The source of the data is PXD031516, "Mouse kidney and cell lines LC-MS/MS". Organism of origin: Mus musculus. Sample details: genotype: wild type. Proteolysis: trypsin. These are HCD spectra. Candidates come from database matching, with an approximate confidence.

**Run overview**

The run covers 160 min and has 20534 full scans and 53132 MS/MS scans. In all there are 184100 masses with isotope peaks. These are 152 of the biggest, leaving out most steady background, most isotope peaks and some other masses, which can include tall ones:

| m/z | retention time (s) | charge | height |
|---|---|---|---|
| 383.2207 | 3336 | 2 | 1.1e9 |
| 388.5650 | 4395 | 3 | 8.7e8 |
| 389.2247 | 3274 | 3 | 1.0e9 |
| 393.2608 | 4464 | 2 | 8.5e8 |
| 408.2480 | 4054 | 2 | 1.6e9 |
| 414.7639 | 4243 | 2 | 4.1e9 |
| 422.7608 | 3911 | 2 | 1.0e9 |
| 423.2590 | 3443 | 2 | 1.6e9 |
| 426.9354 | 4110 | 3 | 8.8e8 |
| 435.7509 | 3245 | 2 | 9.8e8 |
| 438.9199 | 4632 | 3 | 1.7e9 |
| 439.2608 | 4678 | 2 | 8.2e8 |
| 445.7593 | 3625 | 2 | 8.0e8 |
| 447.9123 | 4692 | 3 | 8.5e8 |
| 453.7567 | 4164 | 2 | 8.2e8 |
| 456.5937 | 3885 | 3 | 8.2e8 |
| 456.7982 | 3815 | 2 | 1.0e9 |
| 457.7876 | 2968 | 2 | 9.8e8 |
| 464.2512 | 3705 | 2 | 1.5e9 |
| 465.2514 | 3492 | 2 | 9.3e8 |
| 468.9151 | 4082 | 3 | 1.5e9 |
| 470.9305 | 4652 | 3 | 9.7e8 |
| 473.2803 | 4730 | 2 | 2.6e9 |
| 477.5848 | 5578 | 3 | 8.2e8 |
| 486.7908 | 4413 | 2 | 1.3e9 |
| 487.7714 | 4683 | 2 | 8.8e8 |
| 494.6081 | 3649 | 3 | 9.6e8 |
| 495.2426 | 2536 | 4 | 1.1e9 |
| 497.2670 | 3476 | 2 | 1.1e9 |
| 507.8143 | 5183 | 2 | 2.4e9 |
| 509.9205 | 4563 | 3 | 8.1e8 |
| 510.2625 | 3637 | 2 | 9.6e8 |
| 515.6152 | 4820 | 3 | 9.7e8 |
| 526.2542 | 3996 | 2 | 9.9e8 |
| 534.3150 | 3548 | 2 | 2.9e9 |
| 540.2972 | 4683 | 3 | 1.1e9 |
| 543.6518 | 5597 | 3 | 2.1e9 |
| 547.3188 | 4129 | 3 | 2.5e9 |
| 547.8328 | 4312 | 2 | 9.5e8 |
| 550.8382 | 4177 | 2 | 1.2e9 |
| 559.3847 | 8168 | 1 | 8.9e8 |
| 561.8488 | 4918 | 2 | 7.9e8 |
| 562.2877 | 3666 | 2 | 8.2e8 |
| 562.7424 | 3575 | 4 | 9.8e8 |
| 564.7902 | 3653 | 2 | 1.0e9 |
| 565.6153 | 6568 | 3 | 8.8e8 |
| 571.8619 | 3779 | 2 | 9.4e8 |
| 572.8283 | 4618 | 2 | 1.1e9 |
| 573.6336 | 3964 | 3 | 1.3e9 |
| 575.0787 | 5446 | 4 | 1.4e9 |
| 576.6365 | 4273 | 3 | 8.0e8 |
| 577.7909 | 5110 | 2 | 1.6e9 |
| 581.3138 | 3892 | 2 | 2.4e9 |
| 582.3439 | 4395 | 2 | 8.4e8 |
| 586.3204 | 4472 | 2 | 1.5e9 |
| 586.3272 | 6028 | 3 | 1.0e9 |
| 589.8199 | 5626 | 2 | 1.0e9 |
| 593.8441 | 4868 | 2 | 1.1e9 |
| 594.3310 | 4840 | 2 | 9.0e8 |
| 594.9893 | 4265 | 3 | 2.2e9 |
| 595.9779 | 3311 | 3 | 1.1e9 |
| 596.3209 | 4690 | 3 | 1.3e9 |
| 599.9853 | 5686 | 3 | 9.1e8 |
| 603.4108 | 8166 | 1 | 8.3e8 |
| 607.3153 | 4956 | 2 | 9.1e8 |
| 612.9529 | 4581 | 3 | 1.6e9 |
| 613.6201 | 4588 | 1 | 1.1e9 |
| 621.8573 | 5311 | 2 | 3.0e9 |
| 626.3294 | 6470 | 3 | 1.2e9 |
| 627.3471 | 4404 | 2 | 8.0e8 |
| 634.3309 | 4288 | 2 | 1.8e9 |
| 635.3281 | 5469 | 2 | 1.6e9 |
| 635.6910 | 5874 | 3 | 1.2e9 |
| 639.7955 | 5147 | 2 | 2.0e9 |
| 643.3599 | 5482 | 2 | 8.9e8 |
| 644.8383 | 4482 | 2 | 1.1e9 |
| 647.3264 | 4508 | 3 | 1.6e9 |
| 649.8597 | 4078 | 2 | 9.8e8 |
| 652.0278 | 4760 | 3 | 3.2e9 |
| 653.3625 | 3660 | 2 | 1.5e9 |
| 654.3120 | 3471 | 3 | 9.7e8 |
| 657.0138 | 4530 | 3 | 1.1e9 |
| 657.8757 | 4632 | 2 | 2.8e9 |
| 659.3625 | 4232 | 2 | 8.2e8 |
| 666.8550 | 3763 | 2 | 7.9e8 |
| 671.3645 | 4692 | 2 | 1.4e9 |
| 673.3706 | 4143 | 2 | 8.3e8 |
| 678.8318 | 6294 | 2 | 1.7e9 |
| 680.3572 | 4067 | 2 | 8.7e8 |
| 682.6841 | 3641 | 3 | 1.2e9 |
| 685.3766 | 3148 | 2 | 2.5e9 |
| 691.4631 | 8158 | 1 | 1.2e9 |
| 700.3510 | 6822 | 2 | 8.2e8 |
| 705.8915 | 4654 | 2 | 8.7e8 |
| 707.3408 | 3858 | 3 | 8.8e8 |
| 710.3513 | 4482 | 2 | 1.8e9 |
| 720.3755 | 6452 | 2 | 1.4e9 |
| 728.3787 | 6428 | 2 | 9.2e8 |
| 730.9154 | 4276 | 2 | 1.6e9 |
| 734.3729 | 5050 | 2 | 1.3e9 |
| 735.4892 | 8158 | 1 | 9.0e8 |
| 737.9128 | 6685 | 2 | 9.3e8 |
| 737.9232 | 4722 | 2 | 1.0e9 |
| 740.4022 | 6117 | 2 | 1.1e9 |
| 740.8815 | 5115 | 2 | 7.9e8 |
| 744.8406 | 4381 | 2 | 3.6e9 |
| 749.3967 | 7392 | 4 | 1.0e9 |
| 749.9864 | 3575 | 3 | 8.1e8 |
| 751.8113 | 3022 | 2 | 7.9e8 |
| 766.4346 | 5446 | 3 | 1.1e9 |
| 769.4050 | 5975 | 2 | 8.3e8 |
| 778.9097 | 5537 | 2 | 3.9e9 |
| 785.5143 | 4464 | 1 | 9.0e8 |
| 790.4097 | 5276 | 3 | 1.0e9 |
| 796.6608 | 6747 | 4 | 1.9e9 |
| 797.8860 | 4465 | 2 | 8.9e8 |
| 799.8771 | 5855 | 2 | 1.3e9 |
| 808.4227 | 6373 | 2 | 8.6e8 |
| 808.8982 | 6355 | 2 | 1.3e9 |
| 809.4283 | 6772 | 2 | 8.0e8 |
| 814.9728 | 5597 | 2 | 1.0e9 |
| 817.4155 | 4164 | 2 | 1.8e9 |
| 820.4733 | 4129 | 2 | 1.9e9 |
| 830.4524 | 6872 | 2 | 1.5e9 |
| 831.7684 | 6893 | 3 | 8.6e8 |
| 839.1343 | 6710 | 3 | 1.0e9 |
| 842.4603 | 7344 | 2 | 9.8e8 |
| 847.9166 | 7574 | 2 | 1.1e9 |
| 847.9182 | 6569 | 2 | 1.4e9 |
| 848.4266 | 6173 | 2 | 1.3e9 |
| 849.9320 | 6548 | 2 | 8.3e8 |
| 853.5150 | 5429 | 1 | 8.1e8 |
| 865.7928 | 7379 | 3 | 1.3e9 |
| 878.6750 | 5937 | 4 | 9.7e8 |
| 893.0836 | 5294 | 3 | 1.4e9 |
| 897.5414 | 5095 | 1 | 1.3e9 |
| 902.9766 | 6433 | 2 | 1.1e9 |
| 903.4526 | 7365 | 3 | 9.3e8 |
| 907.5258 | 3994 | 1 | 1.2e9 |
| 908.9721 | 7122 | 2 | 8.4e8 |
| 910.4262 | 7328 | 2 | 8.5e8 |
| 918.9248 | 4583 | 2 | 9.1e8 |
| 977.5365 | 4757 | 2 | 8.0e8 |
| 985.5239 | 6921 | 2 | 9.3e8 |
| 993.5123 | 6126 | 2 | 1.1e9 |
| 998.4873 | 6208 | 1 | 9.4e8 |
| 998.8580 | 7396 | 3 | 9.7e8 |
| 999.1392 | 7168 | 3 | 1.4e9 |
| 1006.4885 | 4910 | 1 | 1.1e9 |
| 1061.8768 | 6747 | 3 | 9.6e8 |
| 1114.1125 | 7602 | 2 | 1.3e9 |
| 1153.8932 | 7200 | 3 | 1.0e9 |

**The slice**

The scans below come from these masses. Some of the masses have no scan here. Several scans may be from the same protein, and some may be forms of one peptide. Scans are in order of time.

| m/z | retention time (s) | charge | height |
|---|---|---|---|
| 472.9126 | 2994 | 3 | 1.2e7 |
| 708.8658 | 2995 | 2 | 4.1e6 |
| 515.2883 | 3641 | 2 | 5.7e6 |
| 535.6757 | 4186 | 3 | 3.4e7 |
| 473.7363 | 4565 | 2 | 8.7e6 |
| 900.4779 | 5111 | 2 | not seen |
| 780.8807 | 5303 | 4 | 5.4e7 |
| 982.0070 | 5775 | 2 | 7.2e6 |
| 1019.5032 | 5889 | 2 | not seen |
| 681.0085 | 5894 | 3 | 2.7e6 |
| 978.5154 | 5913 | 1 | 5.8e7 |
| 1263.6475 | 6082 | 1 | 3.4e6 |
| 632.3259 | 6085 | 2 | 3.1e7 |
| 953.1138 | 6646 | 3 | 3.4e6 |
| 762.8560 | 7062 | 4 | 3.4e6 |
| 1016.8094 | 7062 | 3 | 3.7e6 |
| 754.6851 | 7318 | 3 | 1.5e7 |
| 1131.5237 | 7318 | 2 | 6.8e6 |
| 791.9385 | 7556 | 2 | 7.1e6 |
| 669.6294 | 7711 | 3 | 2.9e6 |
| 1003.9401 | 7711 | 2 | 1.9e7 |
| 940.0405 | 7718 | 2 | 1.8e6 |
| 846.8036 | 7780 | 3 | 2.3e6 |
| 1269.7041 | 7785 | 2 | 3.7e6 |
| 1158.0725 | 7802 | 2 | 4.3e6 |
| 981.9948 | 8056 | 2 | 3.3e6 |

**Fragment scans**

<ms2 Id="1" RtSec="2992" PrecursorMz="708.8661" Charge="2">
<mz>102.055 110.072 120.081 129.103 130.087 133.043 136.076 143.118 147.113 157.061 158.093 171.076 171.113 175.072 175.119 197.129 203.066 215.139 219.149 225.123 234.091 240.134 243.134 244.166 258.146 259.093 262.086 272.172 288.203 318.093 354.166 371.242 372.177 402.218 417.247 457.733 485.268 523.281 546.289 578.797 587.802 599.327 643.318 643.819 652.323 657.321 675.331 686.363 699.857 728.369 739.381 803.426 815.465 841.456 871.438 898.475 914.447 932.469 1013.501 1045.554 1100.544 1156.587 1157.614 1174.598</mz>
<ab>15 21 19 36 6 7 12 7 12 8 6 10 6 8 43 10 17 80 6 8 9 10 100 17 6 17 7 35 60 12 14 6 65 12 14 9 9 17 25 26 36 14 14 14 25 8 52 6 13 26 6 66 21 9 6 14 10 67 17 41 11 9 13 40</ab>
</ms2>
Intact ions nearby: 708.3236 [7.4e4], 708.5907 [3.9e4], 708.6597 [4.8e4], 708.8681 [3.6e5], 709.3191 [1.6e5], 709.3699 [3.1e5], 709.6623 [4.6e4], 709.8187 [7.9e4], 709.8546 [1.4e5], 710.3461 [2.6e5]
ID: LEELEKEEELR 99%
Source protein: GTP-binding protein 4 (Gtpbp4, Q99ME9)
Labelled peaks: 175.119 -> y1, 288.203 -> y2, 417.247 -> y3, 546.289 -> y4, 675.331 -> y5, 803.426 -> y6, 402.218 -> y6(2+), 932.469 -> y7, 1045.554 -> y8, 523.281 -> y8(2+), 1174.598 -> y9, 587.802 -> y9(2+), 652.323 -> y10(2+), 243.134 -> b2, 372.177 -> b3, 871.438 -> b7, 158.093 -> y1-NH3, 657.321 -> y5-H2O, 457.733 -> y7-H2O(2+), 1156.587 -> y9-H2O, 578.797 -> y9-H2O(2+), 643.318 -> y10-H2O(2+), 225.123 -> b2-H2O, 354.166 -> b3-H2O, 215.139 -> a2, 699.857 -> precursor-H2O(2+), 240.134 -> internal EK-H2O, 258.146 -> internal EK, 259.093 -> internal EE, 102.055 -> imm(E), 643.819 -> y10-H2O(2+) M+1

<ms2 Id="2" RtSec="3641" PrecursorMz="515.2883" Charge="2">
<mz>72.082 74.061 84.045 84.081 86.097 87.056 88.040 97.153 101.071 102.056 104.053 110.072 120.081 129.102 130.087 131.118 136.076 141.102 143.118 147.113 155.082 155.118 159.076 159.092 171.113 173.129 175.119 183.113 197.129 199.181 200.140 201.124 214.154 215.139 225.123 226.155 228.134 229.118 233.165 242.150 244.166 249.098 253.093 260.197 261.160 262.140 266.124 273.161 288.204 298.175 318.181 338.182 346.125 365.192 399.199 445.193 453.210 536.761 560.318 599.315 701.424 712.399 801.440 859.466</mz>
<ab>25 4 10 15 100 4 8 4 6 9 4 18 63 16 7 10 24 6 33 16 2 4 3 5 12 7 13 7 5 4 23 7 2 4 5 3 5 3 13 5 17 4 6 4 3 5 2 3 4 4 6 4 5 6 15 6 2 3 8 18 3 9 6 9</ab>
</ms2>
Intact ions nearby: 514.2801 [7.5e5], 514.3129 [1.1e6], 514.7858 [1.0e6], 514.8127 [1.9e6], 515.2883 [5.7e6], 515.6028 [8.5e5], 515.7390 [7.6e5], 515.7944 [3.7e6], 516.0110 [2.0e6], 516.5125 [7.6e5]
ID: GLFISIHDK 90%
Source protein: NADP-dependent malic enzyme (Me1, P06801)
Labelled peaks: 147.113 -> y1, 262.140 -> y2, 399.199 -> y3, 599.315 -> y5, 712.399 -> y6, 859.466 -> y7, 171.113 -> b2, 318.181 -> b3, 129.102 -> y1-H2O, 130.087 -> y1-NH3, 143.118 -> a2, 173.129 -> internal IS-CO, 183.113 -> internal IS-H2O, 201.124 -> internal IS, 233.165 -> internal LF-CO, 253.093 -> internal HD, 261.160 -> internal LF, 338.182 -> internal SIH, 453.210 -> internal SIHD, 84.081 -> imm(K-NH3), 86.097 -> imm(L/I), 88.040 -> imm(D), 110.072 -> imm(H), 120.081 -> imm(F)

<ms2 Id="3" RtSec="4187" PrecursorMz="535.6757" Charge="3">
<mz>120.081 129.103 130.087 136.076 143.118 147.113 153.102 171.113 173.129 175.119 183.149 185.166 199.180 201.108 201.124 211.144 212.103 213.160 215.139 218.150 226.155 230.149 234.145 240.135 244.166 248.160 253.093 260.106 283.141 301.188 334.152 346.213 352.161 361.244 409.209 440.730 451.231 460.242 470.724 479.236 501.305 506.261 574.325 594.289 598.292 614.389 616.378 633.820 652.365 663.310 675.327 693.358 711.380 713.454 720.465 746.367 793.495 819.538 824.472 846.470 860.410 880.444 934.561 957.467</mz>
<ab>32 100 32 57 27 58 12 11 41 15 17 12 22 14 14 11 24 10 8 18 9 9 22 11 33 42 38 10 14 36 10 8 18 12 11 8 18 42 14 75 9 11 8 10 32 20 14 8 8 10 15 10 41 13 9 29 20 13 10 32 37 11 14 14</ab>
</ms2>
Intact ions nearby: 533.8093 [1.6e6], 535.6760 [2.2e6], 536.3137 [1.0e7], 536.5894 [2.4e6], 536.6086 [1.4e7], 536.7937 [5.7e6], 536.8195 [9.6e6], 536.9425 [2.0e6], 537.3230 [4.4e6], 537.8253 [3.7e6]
ID: GLLKPGLNVVLEKPK 99%
Source protein: Probable rRNA-processing protein EBP2 (Ebna1bp2, Q9D903)
Labelled peaks: 147.113 -> y1, 244.166 -> y2, 501.305 -> y4, 614.389 -> y5, 713.454 -> y6, 171.113 -> b2, 793.495 -> b8, 129.103 -> y1-H2O, 130.087 -> y1-NH3, 226.155 -> y2-H2O, 153.102 -> b2-H2O, 143.118 -> a2
Probably co-isolated: HDVVFLITK, 2+, precursor 536.31. Ions: 248.160 -> y2, 253.093 -> b2, 352.161 -> b3, 361.244 -> y3, 451.231 -> b4, 711.380 -> b6, 720.465 -> y6, 819.538 -> y7, 824.472 -> b7, 934.561 -> y8

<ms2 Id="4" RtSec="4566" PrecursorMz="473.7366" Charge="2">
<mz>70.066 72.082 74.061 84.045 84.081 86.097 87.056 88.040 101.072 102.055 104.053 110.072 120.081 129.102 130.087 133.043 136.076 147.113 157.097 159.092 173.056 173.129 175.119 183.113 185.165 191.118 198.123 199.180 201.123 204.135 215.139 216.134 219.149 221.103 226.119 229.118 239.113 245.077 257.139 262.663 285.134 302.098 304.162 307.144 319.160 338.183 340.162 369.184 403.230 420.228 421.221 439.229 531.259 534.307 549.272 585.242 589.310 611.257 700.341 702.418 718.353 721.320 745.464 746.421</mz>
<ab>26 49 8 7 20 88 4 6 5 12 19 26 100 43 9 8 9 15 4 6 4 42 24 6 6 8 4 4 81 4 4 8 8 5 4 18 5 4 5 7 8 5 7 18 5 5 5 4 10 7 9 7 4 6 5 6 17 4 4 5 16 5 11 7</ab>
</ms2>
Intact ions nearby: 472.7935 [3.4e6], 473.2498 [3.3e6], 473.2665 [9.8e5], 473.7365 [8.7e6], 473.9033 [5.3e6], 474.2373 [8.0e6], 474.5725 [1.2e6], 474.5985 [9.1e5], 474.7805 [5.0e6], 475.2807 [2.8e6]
ID: DLEWVER 99%
Source protein: Probable rRNA-processing protein EBP2 (Ebna1bp2, Q9D903)
Labelled peaks: 175.119 -> y1, 304.162 -> y2, 403.230 -> y3, 589.310 -> y4, 718.353 -> y5, 229.118 -> b2, 700.341 -> y5-H2O, 88.040 -> a1, 201.123 -> a2, 72.082 -> imm(V), 84.045 -> imm(E-H2O), 86.097 -> imm(L/I), 102.055 -> imm(E), 159.092 -> imm(W)
Probably co-isolated: SLHTLFGDELC(cam)K, 3+, precursor 473.90. Ions: 147.113 -> y1, 307.144 -> y2, 338.183 -> b3, 420.228 -> y3, 439.229 -> b4, 549.272 -> y4, 721.320 -> y6

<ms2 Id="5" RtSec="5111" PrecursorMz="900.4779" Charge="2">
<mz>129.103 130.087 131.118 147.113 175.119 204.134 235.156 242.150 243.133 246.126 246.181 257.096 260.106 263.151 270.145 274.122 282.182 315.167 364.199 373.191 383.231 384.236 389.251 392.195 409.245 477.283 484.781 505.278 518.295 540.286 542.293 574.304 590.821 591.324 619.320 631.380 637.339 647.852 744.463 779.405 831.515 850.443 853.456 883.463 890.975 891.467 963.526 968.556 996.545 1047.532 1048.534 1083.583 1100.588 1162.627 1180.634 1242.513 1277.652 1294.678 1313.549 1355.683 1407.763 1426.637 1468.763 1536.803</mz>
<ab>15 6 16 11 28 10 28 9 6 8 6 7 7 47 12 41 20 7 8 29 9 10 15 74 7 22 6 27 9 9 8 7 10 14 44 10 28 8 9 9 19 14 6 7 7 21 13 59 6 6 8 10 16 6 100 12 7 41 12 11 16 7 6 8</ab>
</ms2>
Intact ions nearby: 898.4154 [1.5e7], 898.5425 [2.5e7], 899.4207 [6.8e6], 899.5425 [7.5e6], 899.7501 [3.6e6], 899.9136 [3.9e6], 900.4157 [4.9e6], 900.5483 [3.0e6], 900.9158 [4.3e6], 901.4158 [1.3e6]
ID: REVEIQQLTEELQGK 90%
Source protein: Structural maintenance of chromosomes protein 5 (Smc5, Q8CG46)
Labelled peaks: 147.113 -> y1, 204.134 -> y2, 883.463 -> b7, 996.545 -> b8, 1355.683 -> b11, 1468.763 -> b12, 129.103 -> y1-H2O, 130.087 -> y1-NH3, 315.167 -> y3-NH3, 968.556 -> a8, 891.467 -> precursor-H2O(2+)

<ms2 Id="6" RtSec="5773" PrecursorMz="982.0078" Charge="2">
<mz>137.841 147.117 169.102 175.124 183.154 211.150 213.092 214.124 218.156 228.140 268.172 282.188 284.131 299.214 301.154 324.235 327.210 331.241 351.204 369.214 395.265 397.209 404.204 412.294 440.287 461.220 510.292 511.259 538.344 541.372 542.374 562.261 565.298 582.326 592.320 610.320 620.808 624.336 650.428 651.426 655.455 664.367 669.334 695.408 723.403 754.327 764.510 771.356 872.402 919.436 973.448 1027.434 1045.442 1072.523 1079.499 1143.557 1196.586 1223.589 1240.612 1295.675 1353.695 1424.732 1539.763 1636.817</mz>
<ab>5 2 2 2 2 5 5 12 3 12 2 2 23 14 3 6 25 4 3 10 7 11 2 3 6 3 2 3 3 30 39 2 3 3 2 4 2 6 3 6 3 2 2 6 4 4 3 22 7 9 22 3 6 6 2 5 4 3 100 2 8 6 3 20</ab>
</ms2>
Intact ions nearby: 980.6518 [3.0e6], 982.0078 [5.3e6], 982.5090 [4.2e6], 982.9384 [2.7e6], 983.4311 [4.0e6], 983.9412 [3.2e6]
ID: LGGVPDALPAVTTPGPQC(cam)GR 99%
Source protein: Programmed cell death protein 2-like (Pdcd2l, Q8C5N5)
Labelled peaks: 771.356 -> y7, 872.402 -> y8, 973.448 -> y9, 1072.523 -> y10, 1143.557 -> y11, 1240.612 -> y12, 620.808 -> y12(2+), 1353.695 -> y13, 1424.732 -> y14, 1539.763 -> y15, 1636.817 -> y16, 610.320 -> b7, 723.403 -> b8, 754.327 -> y7-NH3, 1223.589 -> y12-NH3, 582.326 -> a7, 695.408 -> a8, 369.214 -> internal PAVT, 397.209 -> internal PDAL, 565.298 -> internal PDALPA

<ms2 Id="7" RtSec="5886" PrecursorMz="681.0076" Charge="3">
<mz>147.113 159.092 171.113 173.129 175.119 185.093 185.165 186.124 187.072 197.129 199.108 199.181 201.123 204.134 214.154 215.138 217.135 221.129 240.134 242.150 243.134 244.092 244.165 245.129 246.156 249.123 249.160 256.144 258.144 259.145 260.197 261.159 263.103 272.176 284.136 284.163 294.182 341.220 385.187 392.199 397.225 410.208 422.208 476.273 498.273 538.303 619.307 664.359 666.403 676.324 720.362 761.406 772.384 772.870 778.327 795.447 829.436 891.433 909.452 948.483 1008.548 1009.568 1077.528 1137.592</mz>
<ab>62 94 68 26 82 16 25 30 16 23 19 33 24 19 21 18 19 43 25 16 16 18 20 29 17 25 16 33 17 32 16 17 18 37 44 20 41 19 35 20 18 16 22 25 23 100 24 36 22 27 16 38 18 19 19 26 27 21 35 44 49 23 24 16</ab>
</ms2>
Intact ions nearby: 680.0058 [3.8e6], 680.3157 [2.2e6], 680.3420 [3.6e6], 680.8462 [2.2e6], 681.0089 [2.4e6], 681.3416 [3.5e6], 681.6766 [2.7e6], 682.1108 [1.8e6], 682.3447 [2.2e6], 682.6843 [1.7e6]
ID: TPWLYDQEGGVEKPFFK 99%
Source protein: Pericentriolar material 1 protein (Pcm1, Q9R0L6)
Labelled peaks: 147.113 -> y1, 294.182 -> y2, 221.129 -> y3(2+), 538.303 -> y4, 666.403 -> y5, 795.447 -> y6, 476.273 -> y8(2+), 1008.548 -> y9, 1137.592 -> y10, 772.384 -> y13(2+), 199.108 -> b2, 385.187 -> b3, 498.273 -> b4, 171.113 -> a2, 244.092 -> internal EGG, 392.199 -> internal PFF, 397.225 -> internal PWL, 159.092 -> imm(W)

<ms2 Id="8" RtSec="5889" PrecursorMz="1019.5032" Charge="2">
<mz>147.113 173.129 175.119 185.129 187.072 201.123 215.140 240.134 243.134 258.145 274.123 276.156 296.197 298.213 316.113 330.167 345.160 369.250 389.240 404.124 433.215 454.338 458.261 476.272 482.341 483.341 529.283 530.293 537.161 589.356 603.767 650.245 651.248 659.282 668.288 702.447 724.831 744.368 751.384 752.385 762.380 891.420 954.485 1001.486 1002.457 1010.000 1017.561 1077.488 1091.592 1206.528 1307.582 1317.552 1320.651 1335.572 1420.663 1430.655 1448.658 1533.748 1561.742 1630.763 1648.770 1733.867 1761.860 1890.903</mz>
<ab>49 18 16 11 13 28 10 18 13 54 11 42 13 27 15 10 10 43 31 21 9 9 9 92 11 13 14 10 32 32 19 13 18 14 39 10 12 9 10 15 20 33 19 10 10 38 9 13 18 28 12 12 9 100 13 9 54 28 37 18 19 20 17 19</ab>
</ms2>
ID: EFRETVEEGEEIISLEK with an M+1 precursor 99%
Source protein: Nuclear autoantigenic sperm protein (Nasp, Q99MD9)
Labelled peaks: 147.113 -> y1, 276.156 -> y2, 389.240 -> y3, 476.272 -> y4, 589.356 -> y5, 702.447 -> y6, 954.485 -> y16(2+), 433.215 -> b3, 762.380 -> b6, 891.420 -> b7, 1077.488 -> b9, 1206.528 -> b10, 603.767 -> b10(2+), 1335.572 -> b11, 668.288 -> b11(2+), 1448.658 -> b12, 724.831 -> b12(2+), 1561.742 -> b13, 1648.770 -> b14, 1761.860 -> b15, 1890.903 -> b16, 258.145 -> y2-H2O, 458.261 -> y4-H2O, 744.368 -> b6-H2O, 1002.457 -> b8-H2O, 1317.552 -> b11-H2O, 659.282 -> b11-H2O(2+), 1430.655 -> b12-H2O, 1630.763 -> b14-H2O, 1307.582 -> a11, 1420.663 -> a12, 1533.748 -> a13, 1733.867 -> a15, 1010.000 -> precursor-H2O(2+), 173.129 -> internal TV-CO, 187.072 -> internal EG, 201.123 -> internal TV, 215.140 -> internal EI-CO, 243.134 -> internal EI, 316.113 -> internal EEG, 330.167 -> internal ETV

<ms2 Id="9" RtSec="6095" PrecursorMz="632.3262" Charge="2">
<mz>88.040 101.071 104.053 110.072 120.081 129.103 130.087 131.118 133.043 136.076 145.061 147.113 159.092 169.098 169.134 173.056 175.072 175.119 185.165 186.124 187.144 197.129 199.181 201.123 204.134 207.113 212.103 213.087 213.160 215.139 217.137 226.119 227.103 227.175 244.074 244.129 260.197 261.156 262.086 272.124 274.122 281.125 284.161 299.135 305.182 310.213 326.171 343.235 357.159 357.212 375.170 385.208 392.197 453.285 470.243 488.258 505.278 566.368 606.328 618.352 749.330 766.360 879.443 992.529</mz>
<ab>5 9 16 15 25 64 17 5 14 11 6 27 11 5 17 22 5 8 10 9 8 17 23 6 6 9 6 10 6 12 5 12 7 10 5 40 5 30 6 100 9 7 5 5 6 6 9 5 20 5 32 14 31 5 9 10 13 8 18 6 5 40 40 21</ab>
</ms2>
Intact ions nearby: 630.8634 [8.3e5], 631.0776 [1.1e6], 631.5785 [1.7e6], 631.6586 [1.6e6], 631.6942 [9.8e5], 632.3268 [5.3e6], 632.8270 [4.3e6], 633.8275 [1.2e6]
ID: DGVILC(cam)TLMNK 99%
Source protein: Calponin-2 (Cnn2, Q08093)
Labelled peaks: 147.113 -> y1, 261.156 -> y2, 392.197 -> y3, 505.278 -> y4, 606.328 -> y5, 766.360 -> y6, 879.443 -> y7, 992.529 -> y8, 173.056 -> b2, 272.124 -> b3, 385.208 -> b4, 129.103 -> y1-H2O, 130.087 -> y1-NH3, 375.170 -> y3-NH3, 488.258 -> y4-NH3, 749.330 -> y6-NH3, 88.040 -> a1, 145.061 -> a2, 244.129 -> a3, 357.212 -> a4, 185.165 -> internal VI-CO, 187.144 -> internal TL-CO, 197.129 -> internal TL-H2O, 199.181 -> internal IL-CO, 213.160 -> internal VI, 215.139 -> internal TL, 227.175 -> internal IL, 244.074 -> internal C(cam)T-H2O, 262.086 -> internal C(cam)T, 274.122 -> internal LC(cam), 104.053 -> imm(M), 133.043 -> imm(C(cam))

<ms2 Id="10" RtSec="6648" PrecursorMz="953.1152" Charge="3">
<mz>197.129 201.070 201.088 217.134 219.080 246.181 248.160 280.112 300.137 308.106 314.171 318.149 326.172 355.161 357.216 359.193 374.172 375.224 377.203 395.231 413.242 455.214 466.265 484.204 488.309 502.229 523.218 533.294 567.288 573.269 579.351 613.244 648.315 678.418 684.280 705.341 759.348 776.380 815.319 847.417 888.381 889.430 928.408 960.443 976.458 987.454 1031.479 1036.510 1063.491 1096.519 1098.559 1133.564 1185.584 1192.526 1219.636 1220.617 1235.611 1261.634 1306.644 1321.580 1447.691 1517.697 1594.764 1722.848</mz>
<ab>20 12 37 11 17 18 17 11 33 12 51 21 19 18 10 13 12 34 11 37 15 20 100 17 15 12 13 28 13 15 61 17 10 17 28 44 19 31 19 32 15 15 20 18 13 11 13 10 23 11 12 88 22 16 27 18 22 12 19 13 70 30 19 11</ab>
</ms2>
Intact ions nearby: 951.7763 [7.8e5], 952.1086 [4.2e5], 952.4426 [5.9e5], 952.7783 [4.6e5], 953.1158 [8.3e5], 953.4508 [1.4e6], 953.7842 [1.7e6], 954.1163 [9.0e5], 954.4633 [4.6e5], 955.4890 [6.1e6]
ID: AELVPEQEEAMLPVEESEAAGDGVETK 99%
Source protein: Nuclear autoantigenic sperm protein (Nasp, Q99MD9)
Labelled peaks: 248.160 -> y2, 377.203 -> y3, 533.294 -> y5, 648.315 -> y6, 705.341 -> y7, 776.380 -> y8, 847.417 -> y9, 976.458 -> y10, 1063.491 -> y11, 1192.526 -> y12, 1321.580 -> y13, 1517.697 -> y15, 759.348 -> y15(2+), 201.088 -> b2, 314.171 -> b3, 413.242 -> b4, 1096.519 -> b10, 359.193 -> y3-H2O, 395.231 -> b4-H2O, 326.172 -> internal VPE, 355.161 -> internal PEQ, 455.214 -> internal PVEE, 484.204 -> internal PEQE, 613.244 -> internal PEQEE, 684.280 -> internal PEQEEA

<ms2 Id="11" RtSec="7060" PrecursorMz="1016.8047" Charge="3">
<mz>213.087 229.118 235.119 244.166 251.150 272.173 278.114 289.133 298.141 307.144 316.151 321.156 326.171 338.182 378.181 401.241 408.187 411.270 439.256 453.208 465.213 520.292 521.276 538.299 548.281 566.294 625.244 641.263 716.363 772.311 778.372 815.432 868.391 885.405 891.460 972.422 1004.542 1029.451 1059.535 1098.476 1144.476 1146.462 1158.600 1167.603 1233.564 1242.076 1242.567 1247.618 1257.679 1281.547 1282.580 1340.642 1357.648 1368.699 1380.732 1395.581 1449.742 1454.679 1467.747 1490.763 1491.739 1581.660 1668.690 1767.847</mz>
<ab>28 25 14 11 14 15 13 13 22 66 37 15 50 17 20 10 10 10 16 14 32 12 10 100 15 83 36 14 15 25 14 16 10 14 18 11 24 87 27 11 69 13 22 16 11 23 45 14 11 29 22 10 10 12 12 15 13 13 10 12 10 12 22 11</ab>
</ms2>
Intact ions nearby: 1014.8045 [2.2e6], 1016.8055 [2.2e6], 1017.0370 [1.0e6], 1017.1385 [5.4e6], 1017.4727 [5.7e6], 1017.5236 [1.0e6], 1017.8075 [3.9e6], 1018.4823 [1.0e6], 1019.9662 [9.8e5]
ID: LDSLHPDLIYNVSWNHN(deam)GSLFC(cam)SAC(cam)K 99%
Source protein: Coronin-1B (Coro1b, Q9WUM3)
Labelled peaks: 307.144 -> y2, 378.181 -> y3, 465.213 -> y4, 625.244 -> y5, 772.311 -> y6, 972.422 -> y8, 1029.451 -> y9, 1144.476 -> y10, 1281.547 -> y11, 1395.581 -> y12, 1581.660 -> y13, 1668.690 -> y14, 229.118 -> b2, 316.151 -> b3, 566.294 -> b5, 778.372 -> b7, 891.460 -> b8, 1004.542 -> b9, 1167.603 -> b10, 1467.747 -> b13, 289.133 -> y2-H2O, 298.141 -> b3-H2O, 548.281 -> b5-H2O, 1449.742 -> b13-H2O, 538.299 -> a5, 213.087 -> internal PD, 235.119 -> internal HP, 251.150 -> internal LH, 278.114 -> internal YN, 326.171 -> internal PDL, 338.182 -> internal SLH, 439.256 -> internal PDLI, 453.208 -> internal DSLH, 716.363 -> internal PDLIYN

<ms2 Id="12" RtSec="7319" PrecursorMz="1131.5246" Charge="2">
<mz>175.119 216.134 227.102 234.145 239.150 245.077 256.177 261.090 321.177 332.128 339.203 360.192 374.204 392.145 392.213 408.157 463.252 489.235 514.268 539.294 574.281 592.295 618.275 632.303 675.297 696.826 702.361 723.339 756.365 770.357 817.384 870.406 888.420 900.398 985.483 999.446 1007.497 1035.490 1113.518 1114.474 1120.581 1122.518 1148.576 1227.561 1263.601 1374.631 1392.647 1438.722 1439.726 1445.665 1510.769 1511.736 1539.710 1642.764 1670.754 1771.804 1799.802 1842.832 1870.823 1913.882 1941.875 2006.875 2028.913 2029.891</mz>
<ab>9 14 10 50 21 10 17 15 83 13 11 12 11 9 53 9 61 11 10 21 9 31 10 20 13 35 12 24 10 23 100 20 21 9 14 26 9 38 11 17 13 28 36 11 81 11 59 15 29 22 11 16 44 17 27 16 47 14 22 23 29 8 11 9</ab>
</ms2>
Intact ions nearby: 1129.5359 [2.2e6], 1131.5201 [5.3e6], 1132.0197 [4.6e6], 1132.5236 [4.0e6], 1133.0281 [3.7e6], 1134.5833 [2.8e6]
ID: VRGPEYDAFLDEFMEAASSK 99%
Source protein: NADP-dependent malic enzyme (Me1, P06801)
Labelled peaks: 234.145 -> y2, 321.177 -> y3, 392.213 -> y4, 463.252 -> y5, 592.295 -> y6, 723.339 -> y7, 870.406 -> y8, 999.446 -> y9, 1114.474 -> y10, 1227.561 -> y11, 1374.631 -> y12, 1445.665 -> y13, 2006.875 -> y18, 256.177 -> b2, 539.294 -> b5, 702.361 -> b6, 817.384 -> b7, 888.420 -> b8, 1035.490 -> b9, 1148.576 -> b10, 1263.601 -> b11, 632.303 -> b11(2+), 1392.647 -> b12, 696.826 -> b12(2+), 1539.710 -> b13, 770.357 -> b13(2+), 1670.754 -> b14, 1799.802 -> b15, 900.398 -> b15(2+), 1870.823 -> b16, 1941.875 -> b17, 2028.913 -> b18, 216.134 -> y2-H2O, 374.204 -> y4-H2O, 574.281 -> y6-H2O, 239.150 -> b2-NH3, 1007.497 -> a9, 1120.581 -> a10, 1642.764 -> a14, 1771.804 -> a15, 1842.832 -> a16, 1913.882 -> a17, 1122.518 -> precursor-H2O(2+), 227.102 -> internal PE, 245.077 -> internal DE, 261.090 -> internal ME, 332.128 -> internal MEA, 392.145 -> internal DEF, 408.157 -> internal EFM

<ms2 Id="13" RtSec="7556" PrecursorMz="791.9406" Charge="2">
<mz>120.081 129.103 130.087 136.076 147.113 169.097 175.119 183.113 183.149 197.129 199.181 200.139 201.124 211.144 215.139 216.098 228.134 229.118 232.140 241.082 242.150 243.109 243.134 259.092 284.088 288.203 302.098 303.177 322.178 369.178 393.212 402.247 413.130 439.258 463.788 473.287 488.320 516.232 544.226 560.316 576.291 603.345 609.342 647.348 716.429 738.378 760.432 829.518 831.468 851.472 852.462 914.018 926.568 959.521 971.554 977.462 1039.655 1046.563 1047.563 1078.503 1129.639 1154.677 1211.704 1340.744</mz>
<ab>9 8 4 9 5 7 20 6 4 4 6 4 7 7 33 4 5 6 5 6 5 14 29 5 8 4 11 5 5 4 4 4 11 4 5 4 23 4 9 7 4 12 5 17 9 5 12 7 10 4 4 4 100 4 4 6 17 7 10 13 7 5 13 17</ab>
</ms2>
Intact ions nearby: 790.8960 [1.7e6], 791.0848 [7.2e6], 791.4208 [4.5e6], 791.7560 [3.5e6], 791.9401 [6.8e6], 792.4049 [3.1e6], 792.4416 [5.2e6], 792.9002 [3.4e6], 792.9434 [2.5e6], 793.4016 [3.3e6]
ID: IEEGDLPLIDSLIR 99%
Source protein: Protein SAAL1 (Saal1, Q9D2C2)
Labelled peaks: 175.119 -> y1, 288.203 -> y2, 488.320 -> y4, 603.345 -> y5, 716.429 -> y6, 829.518 -> y7, 926.568 -> y8, 463.788 -> y8(2+), 1039.655 -> y9, 1154.677 -> y10, 1211.704 -> y11, 1340.744 -> y12, 243.134 -> b2, 544.226 -> b5, 215.139 -> a2, 516.232 -> a5, 183.113 -> internal SL-H2O, 183.149 -> internal LP-CO, 201.124 -> internal SL, 211.144 -> internal LP, 229.118 -> internal DL, 241.082 -> internal EE-H2O, 259.092 -> internal EE, 284.088 -> internal EGD-H2O, 302.098 -> internal EGD, 439.258 -> internal DLPL

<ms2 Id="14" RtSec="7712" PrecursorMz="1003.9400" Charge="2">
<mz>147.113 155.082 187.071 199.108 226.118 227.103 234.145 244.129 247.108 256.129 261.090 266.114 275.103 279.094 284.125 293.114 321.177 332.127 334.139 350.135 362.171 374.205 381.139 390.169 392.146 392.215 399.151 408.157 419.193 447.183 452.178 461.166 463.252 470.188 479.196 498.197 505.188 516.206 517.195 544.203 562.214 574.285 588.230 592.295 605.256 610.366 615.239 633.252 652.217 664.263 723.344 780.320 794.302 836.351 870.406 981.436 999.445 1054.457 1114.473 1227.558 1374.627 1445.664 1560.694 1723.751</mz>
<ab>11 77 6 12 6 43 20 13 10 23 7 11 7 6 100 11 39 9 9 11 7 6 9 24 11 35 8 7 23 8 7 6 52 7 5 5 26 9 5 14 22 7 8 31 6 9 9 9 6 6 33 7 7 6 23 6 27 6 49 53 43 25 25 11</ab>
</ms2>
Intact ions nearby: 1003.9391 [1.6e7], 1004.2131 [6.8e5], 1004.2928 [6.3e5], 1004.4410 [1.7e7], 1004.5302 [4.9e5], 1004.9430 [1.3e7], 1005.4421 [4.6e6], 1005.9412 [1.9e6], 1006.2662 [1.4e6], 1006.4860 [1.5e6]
Relative to scan 12, the neutral mass is about 255.17 Da lighter. Recurring here: that scan's y5, y6, y8, y9, y10, y11, y12 and y13. Moved by the same mass: scan 12's b5 to 284.125 (b3 here), b6 to 447.183 (b4 here), b7 to 562.214 (b5 here), b8 to 633.252 (b6 here), b9 to 780.320 (b7 here).
ID: GPEYDAFLDEFMEAASSK 99%
Source protein: NADP-dependent malic enzyme (Me1, P06801)
Labelled peaks: 147.113 -> y1, 234.145 -> y2, 321.177 -> y3, 392.215 -> y4, 463.252 -> y5, 592.295 -> y6, 870.406 -> y8, 999.445 -> y9, 1114.473 -> y10, 1227.558 -> y11, 1374.627 -> y12, 1445.664 -> y13, 1560.694 -> y14, 1723.751 -> y15, 155.082 -> b2, 284.125 -> b3, 447.183 -> b4, 562.214 -> b5, 633.252 -> b6, 780.320 -> b7, 374.205 -> y4-H2O, 574.285 -> y6-H2O, 981.436 -> y9-H2O, 266.114 -> b3-H2O, 544.203 -> b5-H2O, 615.239 -> b6-H2O, 256.129 -> a3, 419.193 -> a4, 605.256 -> a6, 187.071 -> internal DA, 199.108 -> internal PE-CO, 227.103 -> internal PE, 261.090 -> internal ME, 275.103 -> internal EY-H2O, 293.114 -> internal EY, 332.127 -> internal MEA, 334.139 -> internal DAF, 350.135 -> internal YDA, 390.169 -> internal PEY, 392.146 -> internal DEF, 408.157 -> internal EFM, 479.196 -> internal FMEA

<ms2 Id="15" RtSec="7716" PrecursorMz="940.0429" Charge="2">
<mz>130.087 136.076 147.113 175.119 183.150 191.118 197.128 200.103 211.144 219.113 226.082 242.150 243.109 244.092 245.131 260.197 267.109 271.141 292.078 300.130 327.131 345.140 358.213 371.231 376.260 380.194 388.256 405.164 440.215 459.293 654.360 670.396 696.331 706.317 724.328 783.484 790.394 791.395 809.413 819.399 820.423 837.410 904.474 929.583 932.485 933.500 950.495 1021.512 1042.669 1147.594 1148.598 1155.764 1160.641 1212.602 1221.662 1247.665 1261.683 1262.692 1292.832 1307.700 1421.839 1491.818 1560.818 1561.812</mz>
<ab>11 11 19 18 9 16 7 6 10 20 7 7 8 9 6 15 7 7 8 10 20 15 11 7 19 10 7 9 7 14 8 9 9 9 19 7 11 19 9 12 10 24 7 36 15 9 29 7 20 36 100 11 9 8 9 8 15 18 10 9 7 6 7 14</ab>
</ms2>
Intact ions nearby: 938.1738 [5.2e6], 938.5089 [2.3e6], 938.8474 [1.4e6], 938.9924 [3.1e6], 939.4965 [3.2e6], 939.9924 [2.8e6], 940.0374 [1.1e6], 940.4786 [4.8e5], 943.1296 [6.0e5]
ID: ENTIEHLLPLFLAQLK 99%
Source protein: Serine/threonine-protein phosphatase 2A 65 kDa regulatory subunit A beta isoform (Ppp2r1b, Q7TNP2)
Labelled peaks: 147.113 -> y1, 260.197 -> y2, 388.256 -> y3, 459.293 -> y4, 929.583 -> y8, 1042.669 -> y9, 1421.839 -> y12, 244.092 -> b2, 345.140 -> b3, 724.328 -> b6, 837.410 -> b7, 950.495 -> b8, 1160.641 -> b10, 1307.700 -> b11, 654.360 -> b11(2+), 1491.818 -> b13, 130.087 -> y1-NH3, 371.231 -> y3-NH3, 226.082 -> b2-H2O, 327.131 -> b3-H2O, 440.215 -> b4-H2O, 706.317 -> b6-H2O, 819.399 -> b7-H2O, 932.485 -> b8-H2O, 696.331 -> a6, 809.413 -> a7, 183.150 -> internal LP-CO, 200.103 -> internal AQ, 211.144 -> internal LP, 242.150 -> internal QL, 267.109 -> internal EH, 358.213 -> internal PLF, 380.194 -> internal IEH, 670.396 -> internal PLFLAQ

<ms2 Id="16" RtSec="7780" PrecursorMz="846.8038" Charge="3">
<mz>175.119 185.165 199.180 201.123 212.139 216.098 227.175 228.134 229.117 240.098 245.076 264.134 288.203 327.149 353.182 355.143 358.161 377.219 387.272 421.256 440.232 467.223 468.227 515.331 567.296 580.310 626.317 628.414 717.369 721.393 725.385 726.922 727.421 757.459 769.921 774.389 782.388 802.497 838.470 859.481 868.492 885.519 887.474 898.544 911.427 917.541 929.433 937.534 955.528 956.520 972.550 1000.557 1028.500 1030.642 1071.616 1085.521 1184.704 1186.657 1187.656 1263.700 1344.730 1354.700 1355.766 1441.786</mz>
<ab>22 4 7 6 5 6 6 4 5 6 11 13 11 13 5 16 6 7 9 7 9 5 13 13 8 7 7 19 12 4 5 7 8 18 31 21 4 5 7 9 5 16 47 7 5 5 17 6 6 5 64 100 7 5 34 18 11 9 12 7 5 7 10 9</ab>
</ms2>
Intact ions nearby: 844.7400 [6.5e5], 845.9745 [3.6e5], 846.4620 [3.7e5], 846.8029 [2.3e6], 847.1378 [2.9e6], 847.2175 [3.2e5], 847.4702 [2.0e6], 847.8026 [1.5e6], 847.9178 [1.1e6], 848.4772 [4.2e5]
ID: (pyro)-QQLNIHGLLPPC(cam)IVSQELQVLR 99%
Source protein: a variant or close relative of NADP-dependent malic enzyme (Me1, P06801)
Labelled peaks: 175.119 -> y1, 288.203 -> y2, 387.272 -> y3, 515.331 -> y4, 628.414 -> y5, 757.459 -> y6, 885.519 -> y7, 972.550 -> y8, 1071.616 -> y9, 1184.704 -> y10, 1344.730 -> y11, 1441.786 -> y12, 721.393 -> y12(2+), 769.921 -> y13(2+), 240.098 -> b2, 353.182 -> b3, 467.223 -> b4, 580.310 -> b5, 717.369 -> b6, 774.389 -> b7, 887.474 -> b8, 1000.557 -> b9, 1354.700 -> b12, 868.492 -> y7-NH3, 955.528 -> y8-NH3, 725.385 -> b13-H2O(2+), 859.481 -> a8, 199.180 -> internal LL-CO, 216.098 -> internal SQ, 227.175 -> internal LL, 228.134 -> internal LN, 355.143 -> internal PPC(cam), 421.256 -> internal IHGL, 468.227 -> internal LPPC(cam), 567.296 -> internal PPC(cam)IV

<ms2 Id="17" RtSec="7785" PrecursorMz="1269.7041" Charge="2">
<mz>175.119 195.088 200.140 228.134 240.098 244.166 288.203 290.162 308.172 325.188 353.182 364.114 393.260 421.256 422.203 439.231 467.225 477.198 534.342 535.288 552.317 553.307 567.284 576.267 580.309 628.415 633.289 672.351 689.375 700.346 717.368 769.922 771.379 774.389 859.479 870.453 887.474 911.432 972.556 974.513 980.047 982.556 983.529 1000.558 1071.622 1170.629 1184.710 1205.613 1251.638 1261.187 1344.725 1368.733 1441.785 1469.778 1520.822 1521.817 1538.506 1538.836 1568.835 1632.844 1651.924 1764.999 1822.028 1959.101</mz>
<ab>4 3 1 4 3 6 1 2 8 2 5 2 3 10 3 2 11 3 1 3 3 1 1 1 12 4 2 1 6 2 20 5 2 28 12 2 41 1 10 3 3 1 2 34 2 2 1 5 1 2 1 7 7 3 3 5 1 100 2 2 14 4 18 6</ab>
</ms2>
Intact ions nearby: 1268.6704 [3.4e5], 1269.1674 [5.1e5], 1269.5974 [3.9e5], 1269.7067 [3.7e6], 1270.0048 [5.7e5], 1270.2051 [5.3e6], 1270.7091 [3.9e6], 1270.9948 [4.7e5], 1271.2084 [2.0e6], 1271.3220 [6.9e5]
Same neutral mass as scan 16, in a different charge state and at about the same time. Recurring here: scan 16's y2, y5, y8, y9, y10, y11, y12 and y13(2+).
ID: (pyro)-QQLNIHGLLPPC(cam)IVSQELQVLR 99%
Source protein: a variant or close relative of NADP-dependent malic enzyme (Me1, P06801)
Labelled peaks: 175.119 -> y1, 288.203 -> y2, 628.415 -> y5, 972.556 -> y8, 1071.622 -> y9, 1184.710 -> y10, 1344.725 -> y11, 1441.785 -> y12, 1538.836 -> y13, 769.922 -> y13(2+), 1651.924 -> y14, 1764.999 -> y15, 1822.028 -> y16, 1959.101 -> y17, 980.047 -> y17(2+), 240.098 -> b2, 353.182 -> b3, 467.225 -> b4, 580.309 -> b5, 717.368 -> b6, 774.389 -> b7, 887.474 -> b8, 1000.558 -> b9, 1520.822 -> y13-H2O, 1521.817 -> y13-NH3, 700.346 -> b6-NH3, 870.453 -> b8-NH3, 982.556 -> b9-H2O, 983.529 -> b9-NH3, 325.188 -> a3, 439.231 -> a4, 552.317 -> a5, 689.375 -> a6, 859.479 -> a8, 1261.187 -> precursor-NH3(2+), 195.088 -> internal HG, 200.140 -> internal LN-CO, 228.134 -> internal LN, 308.172 -> internal IHG, 421.256 -> internal IHGL

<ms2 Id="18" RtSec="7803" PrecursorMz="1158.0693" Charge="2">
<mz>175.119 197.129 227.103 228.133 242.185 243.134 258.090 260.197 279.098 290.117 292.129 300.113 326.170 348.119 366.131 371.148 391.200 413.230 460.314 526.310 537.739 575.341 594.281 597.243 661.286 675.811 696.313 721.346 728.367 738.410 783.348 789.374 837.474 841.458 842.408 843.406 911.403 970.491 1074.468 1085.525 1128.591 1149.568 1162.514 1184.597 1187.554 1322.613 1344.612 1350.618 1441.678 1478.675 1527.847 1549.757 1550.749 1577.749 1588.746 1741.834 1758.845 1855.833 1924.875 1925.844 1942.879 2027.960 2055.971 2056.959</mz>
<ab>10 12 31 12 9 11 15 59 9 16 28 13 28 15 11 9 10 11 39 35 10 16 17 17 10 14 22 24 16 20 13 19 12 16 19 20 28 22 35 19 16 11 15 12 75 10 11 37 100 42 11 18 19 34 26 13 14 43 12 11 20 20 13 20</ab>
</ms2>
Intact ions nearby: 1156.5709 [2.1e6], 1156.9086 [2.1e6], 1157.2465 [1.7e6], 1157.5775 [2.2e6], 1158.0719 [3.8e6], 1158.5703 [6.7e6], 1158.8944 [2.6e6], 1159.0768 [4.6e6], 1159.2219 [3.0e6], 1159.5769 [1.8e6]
ID: C(pyrocam)RAPEVSQYIYQVYDSILK 75%; else another sequence or form 25%
Source protein: AP-2 complex subunit beta (Ap2b1, Q9DBG3), if the peptide is right
Labelled peaks: 260.197 -> y2, 460.314 -> y4, 575.341 -> y5, 738.410 -> y6, 837.474 -> y7, 1128.591 -> y9, 300.113 -> b2, 371.148 -> b3, 597.243 -> b5, 696.313 -> b6, 783.348 -> b7, 911.403 -> b8, 1074.468 -> b9, 537.739 -> b9(2+), 1187.554 -> b10, 594.281 -> b10(2+), 1350.618 -> b11, 675.811 -> b11(2+), 1478.675 -> b12, 1577.749 -> b13, 789.374 -> b13(2+), 1855.833 -> b15, 1942.879 -> b16, 2055.971 -> b17, 242.185 -> y2-H2O, 1924.875 -> b16-H2O, 1925.844 -> b16-NH3, 1322.613 -> a11, 1549.757 -> a13, 2027.960 -> a17, 1149.568 -> precursor-NH3(2+), 227.103 -> internal PE, 228.133 -> internal QV, 279.098 -> internal YD, 292.129 -> internal QY, 326.170 -> internal PEV, 348.119 -> internal YDS-H2O, 366.131 -> internal YDS, 391.200 -> internal YQV, 1550.749 -> a13 M+1, 2056.959 -> b17 M+1

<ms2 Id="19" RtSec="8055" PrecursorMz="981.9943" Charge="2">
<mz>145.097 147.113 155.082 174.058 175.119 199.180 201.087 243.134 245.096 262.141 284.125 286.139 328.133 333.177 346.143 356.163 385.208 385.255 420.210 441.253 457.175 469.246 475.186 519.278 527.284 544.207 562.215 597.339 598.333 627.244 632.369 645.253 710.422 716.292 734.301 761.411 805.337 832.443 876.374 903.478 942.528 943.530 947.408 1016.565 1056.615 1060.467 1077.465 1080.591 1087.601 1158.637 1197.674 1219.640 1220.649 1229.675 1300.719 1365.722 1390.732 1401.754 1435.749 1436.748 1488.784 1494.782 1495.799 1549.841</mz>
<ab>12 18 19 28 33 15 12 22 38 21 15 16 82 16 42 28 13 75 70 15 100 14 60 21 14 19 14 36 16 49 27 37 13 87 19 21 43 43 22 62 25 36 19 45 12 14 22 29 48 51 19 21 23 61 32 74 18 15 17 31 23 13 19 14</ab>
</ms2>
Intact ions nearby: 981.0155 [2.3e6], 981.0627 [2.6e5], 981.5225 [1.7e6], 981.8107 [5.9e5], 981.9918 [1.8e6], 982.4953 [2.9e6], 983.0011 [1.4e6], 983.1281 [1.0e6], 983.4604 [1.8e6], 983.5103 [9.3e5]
ID: (ac)-MATESTAAAAIAAELVSADK 99%
Source protein: Nuclear autoantigenic sperm protein (Nasp, Q99MD9)
Labelled peaks: 147.113 -> y1, 262.141 -> y2, 333.177 -> y3, 420.210 -> y4, 519.278 -> y5, 632.369 -> y6, 761.411 -> y7, 832.443 -> y8, 903.478 -> y9, 1016.565 -> y10, 1087.601 -> y11, 1158.637 -> y12, 1229.675 -> y13, 1300.719 -> y14, 1401.754 -> y15, 1488.784 -> y16, 174.058 -> b1, 245.096 -> b2, 346.143 -> b3, 475.186 -> b4, 562.215 -> b5, 734.301 -> b7, 805.337 -> b8, 876.374 -> b9, 947.408 -> b10, 328.133 -> b3-H2O, 457.175 -> b4-H2O, 544.207 -> b5-H2O, 645.253 -> b6-H2O, 716.292 -> b7-H2O, 201.087 -> internal AE, 243.134 -> internal EL, 385.208 -> internal IAAE

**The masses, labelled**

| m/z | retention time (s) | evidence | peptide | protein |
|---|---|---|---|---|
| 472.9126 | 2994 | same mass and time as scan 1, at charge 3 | LEELEKEEELR | Gtpbp4 |
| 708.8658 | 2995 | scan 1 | LEELEKEEELR | Gtpbp4 |
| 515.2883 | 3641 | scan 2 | GLFISIHDK | Me1 |
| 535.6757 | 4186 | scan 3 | GLLKPGLNVVLEKPK | Ebna1bp2 |
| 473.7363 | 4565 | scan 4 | DLEWVER | Ebna1bp2 |
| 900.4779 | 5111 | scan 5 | REVEIQQLTEELQGK | Smc5 |
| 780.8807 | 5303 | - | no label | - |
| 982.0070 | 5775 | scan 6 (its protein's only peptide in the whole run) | LGGVPDALPAVTTPGPQC(cam)GR | Pdcd2l (rests on one peptide) |
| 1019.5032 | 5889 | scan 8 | EFRETVEEGEEIISLEK with an M+1 precursor | Nasp |
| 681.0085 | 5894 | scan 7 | TPWLYDQEGGVEKPFFK | Pcm1 |
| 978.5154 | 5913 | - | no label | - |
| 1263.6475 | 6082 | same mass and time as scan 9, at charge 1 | DGVILC(cam)TLMNK | Cnn2 |
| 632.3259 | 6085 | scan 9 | DGVILC(cam)TLMNK | Cnn2 |
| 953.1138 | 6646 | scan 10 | AELVPEQEEAMLPVEESEAAGDGVETK | Nasp |
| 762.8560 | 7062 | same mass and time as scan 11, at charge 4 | LDSLHPDLIYNVSWNHN(deam)GSLFC(cam)SAC(cam)K | Coro1b |
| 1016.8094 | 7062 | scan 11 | LDSLHPDLIYNVSWNHN(deam)GSLFC(cam)SAC(cam)K | Coro1b |
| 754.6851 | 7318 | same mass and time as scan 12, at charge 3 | VRGPEYDAFLDEFMEAASSK | Me1 |
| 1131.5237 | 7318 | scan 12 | VRGPEYDAFLDEFMEAASSK | Me1 |
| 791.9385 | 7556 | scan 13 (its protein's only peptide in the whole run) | IEEGDLPLIDSLIR | Saal1 (rests on one peptide) |
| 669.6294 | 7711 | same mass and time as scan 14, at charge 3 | GPEYDAFLDEFMEAASSK | Me1 |
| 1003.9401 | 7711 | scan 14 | GPEYDAFLDEFMEAASSK | Me1 |
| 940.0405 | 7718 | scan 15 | ENTIEHLLPLFLAQLK | Ppp2r1b |
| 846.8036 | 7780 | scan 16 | (pyro)-QQLNIHGLLPPC(cam)IVSQELQVLR | a variant or close relative of Me1 |
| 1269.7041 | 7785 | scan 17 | (pyro)-QQLNIHGLLPPC(cam)IVSQELQVLR | a variant or close relative of Me1 |
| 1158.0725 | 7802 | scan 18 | C(pyrocam)RAPEVSQYIYQVYDSILK (uncertain) | Ap2b1, if the peptide is right |
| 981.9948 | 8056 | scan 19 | (ac)-MATESTAAAAIAAELVSADK | Nasp |

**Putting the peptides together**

- Scans 2, 12, 14, 16 and 17: 4 peptides of NADP-dependent malic enzyme (Me1, P06801) or of its close relatives.
- Scans 3 and 4: 2 peptides of Probable rRNA-processing protein EBP2 (Ebna1bp2, Q9D903). These scans cover residues 30-44 and 63-69 of its 306 residues.
- Scans 8, 10 and 19: 3 peptides of Nuclear autoantigenic sperm protein (Nasp, Q99MD9). These scans cover residues 1-20, 252-268 and 402-428 of its 773 residues.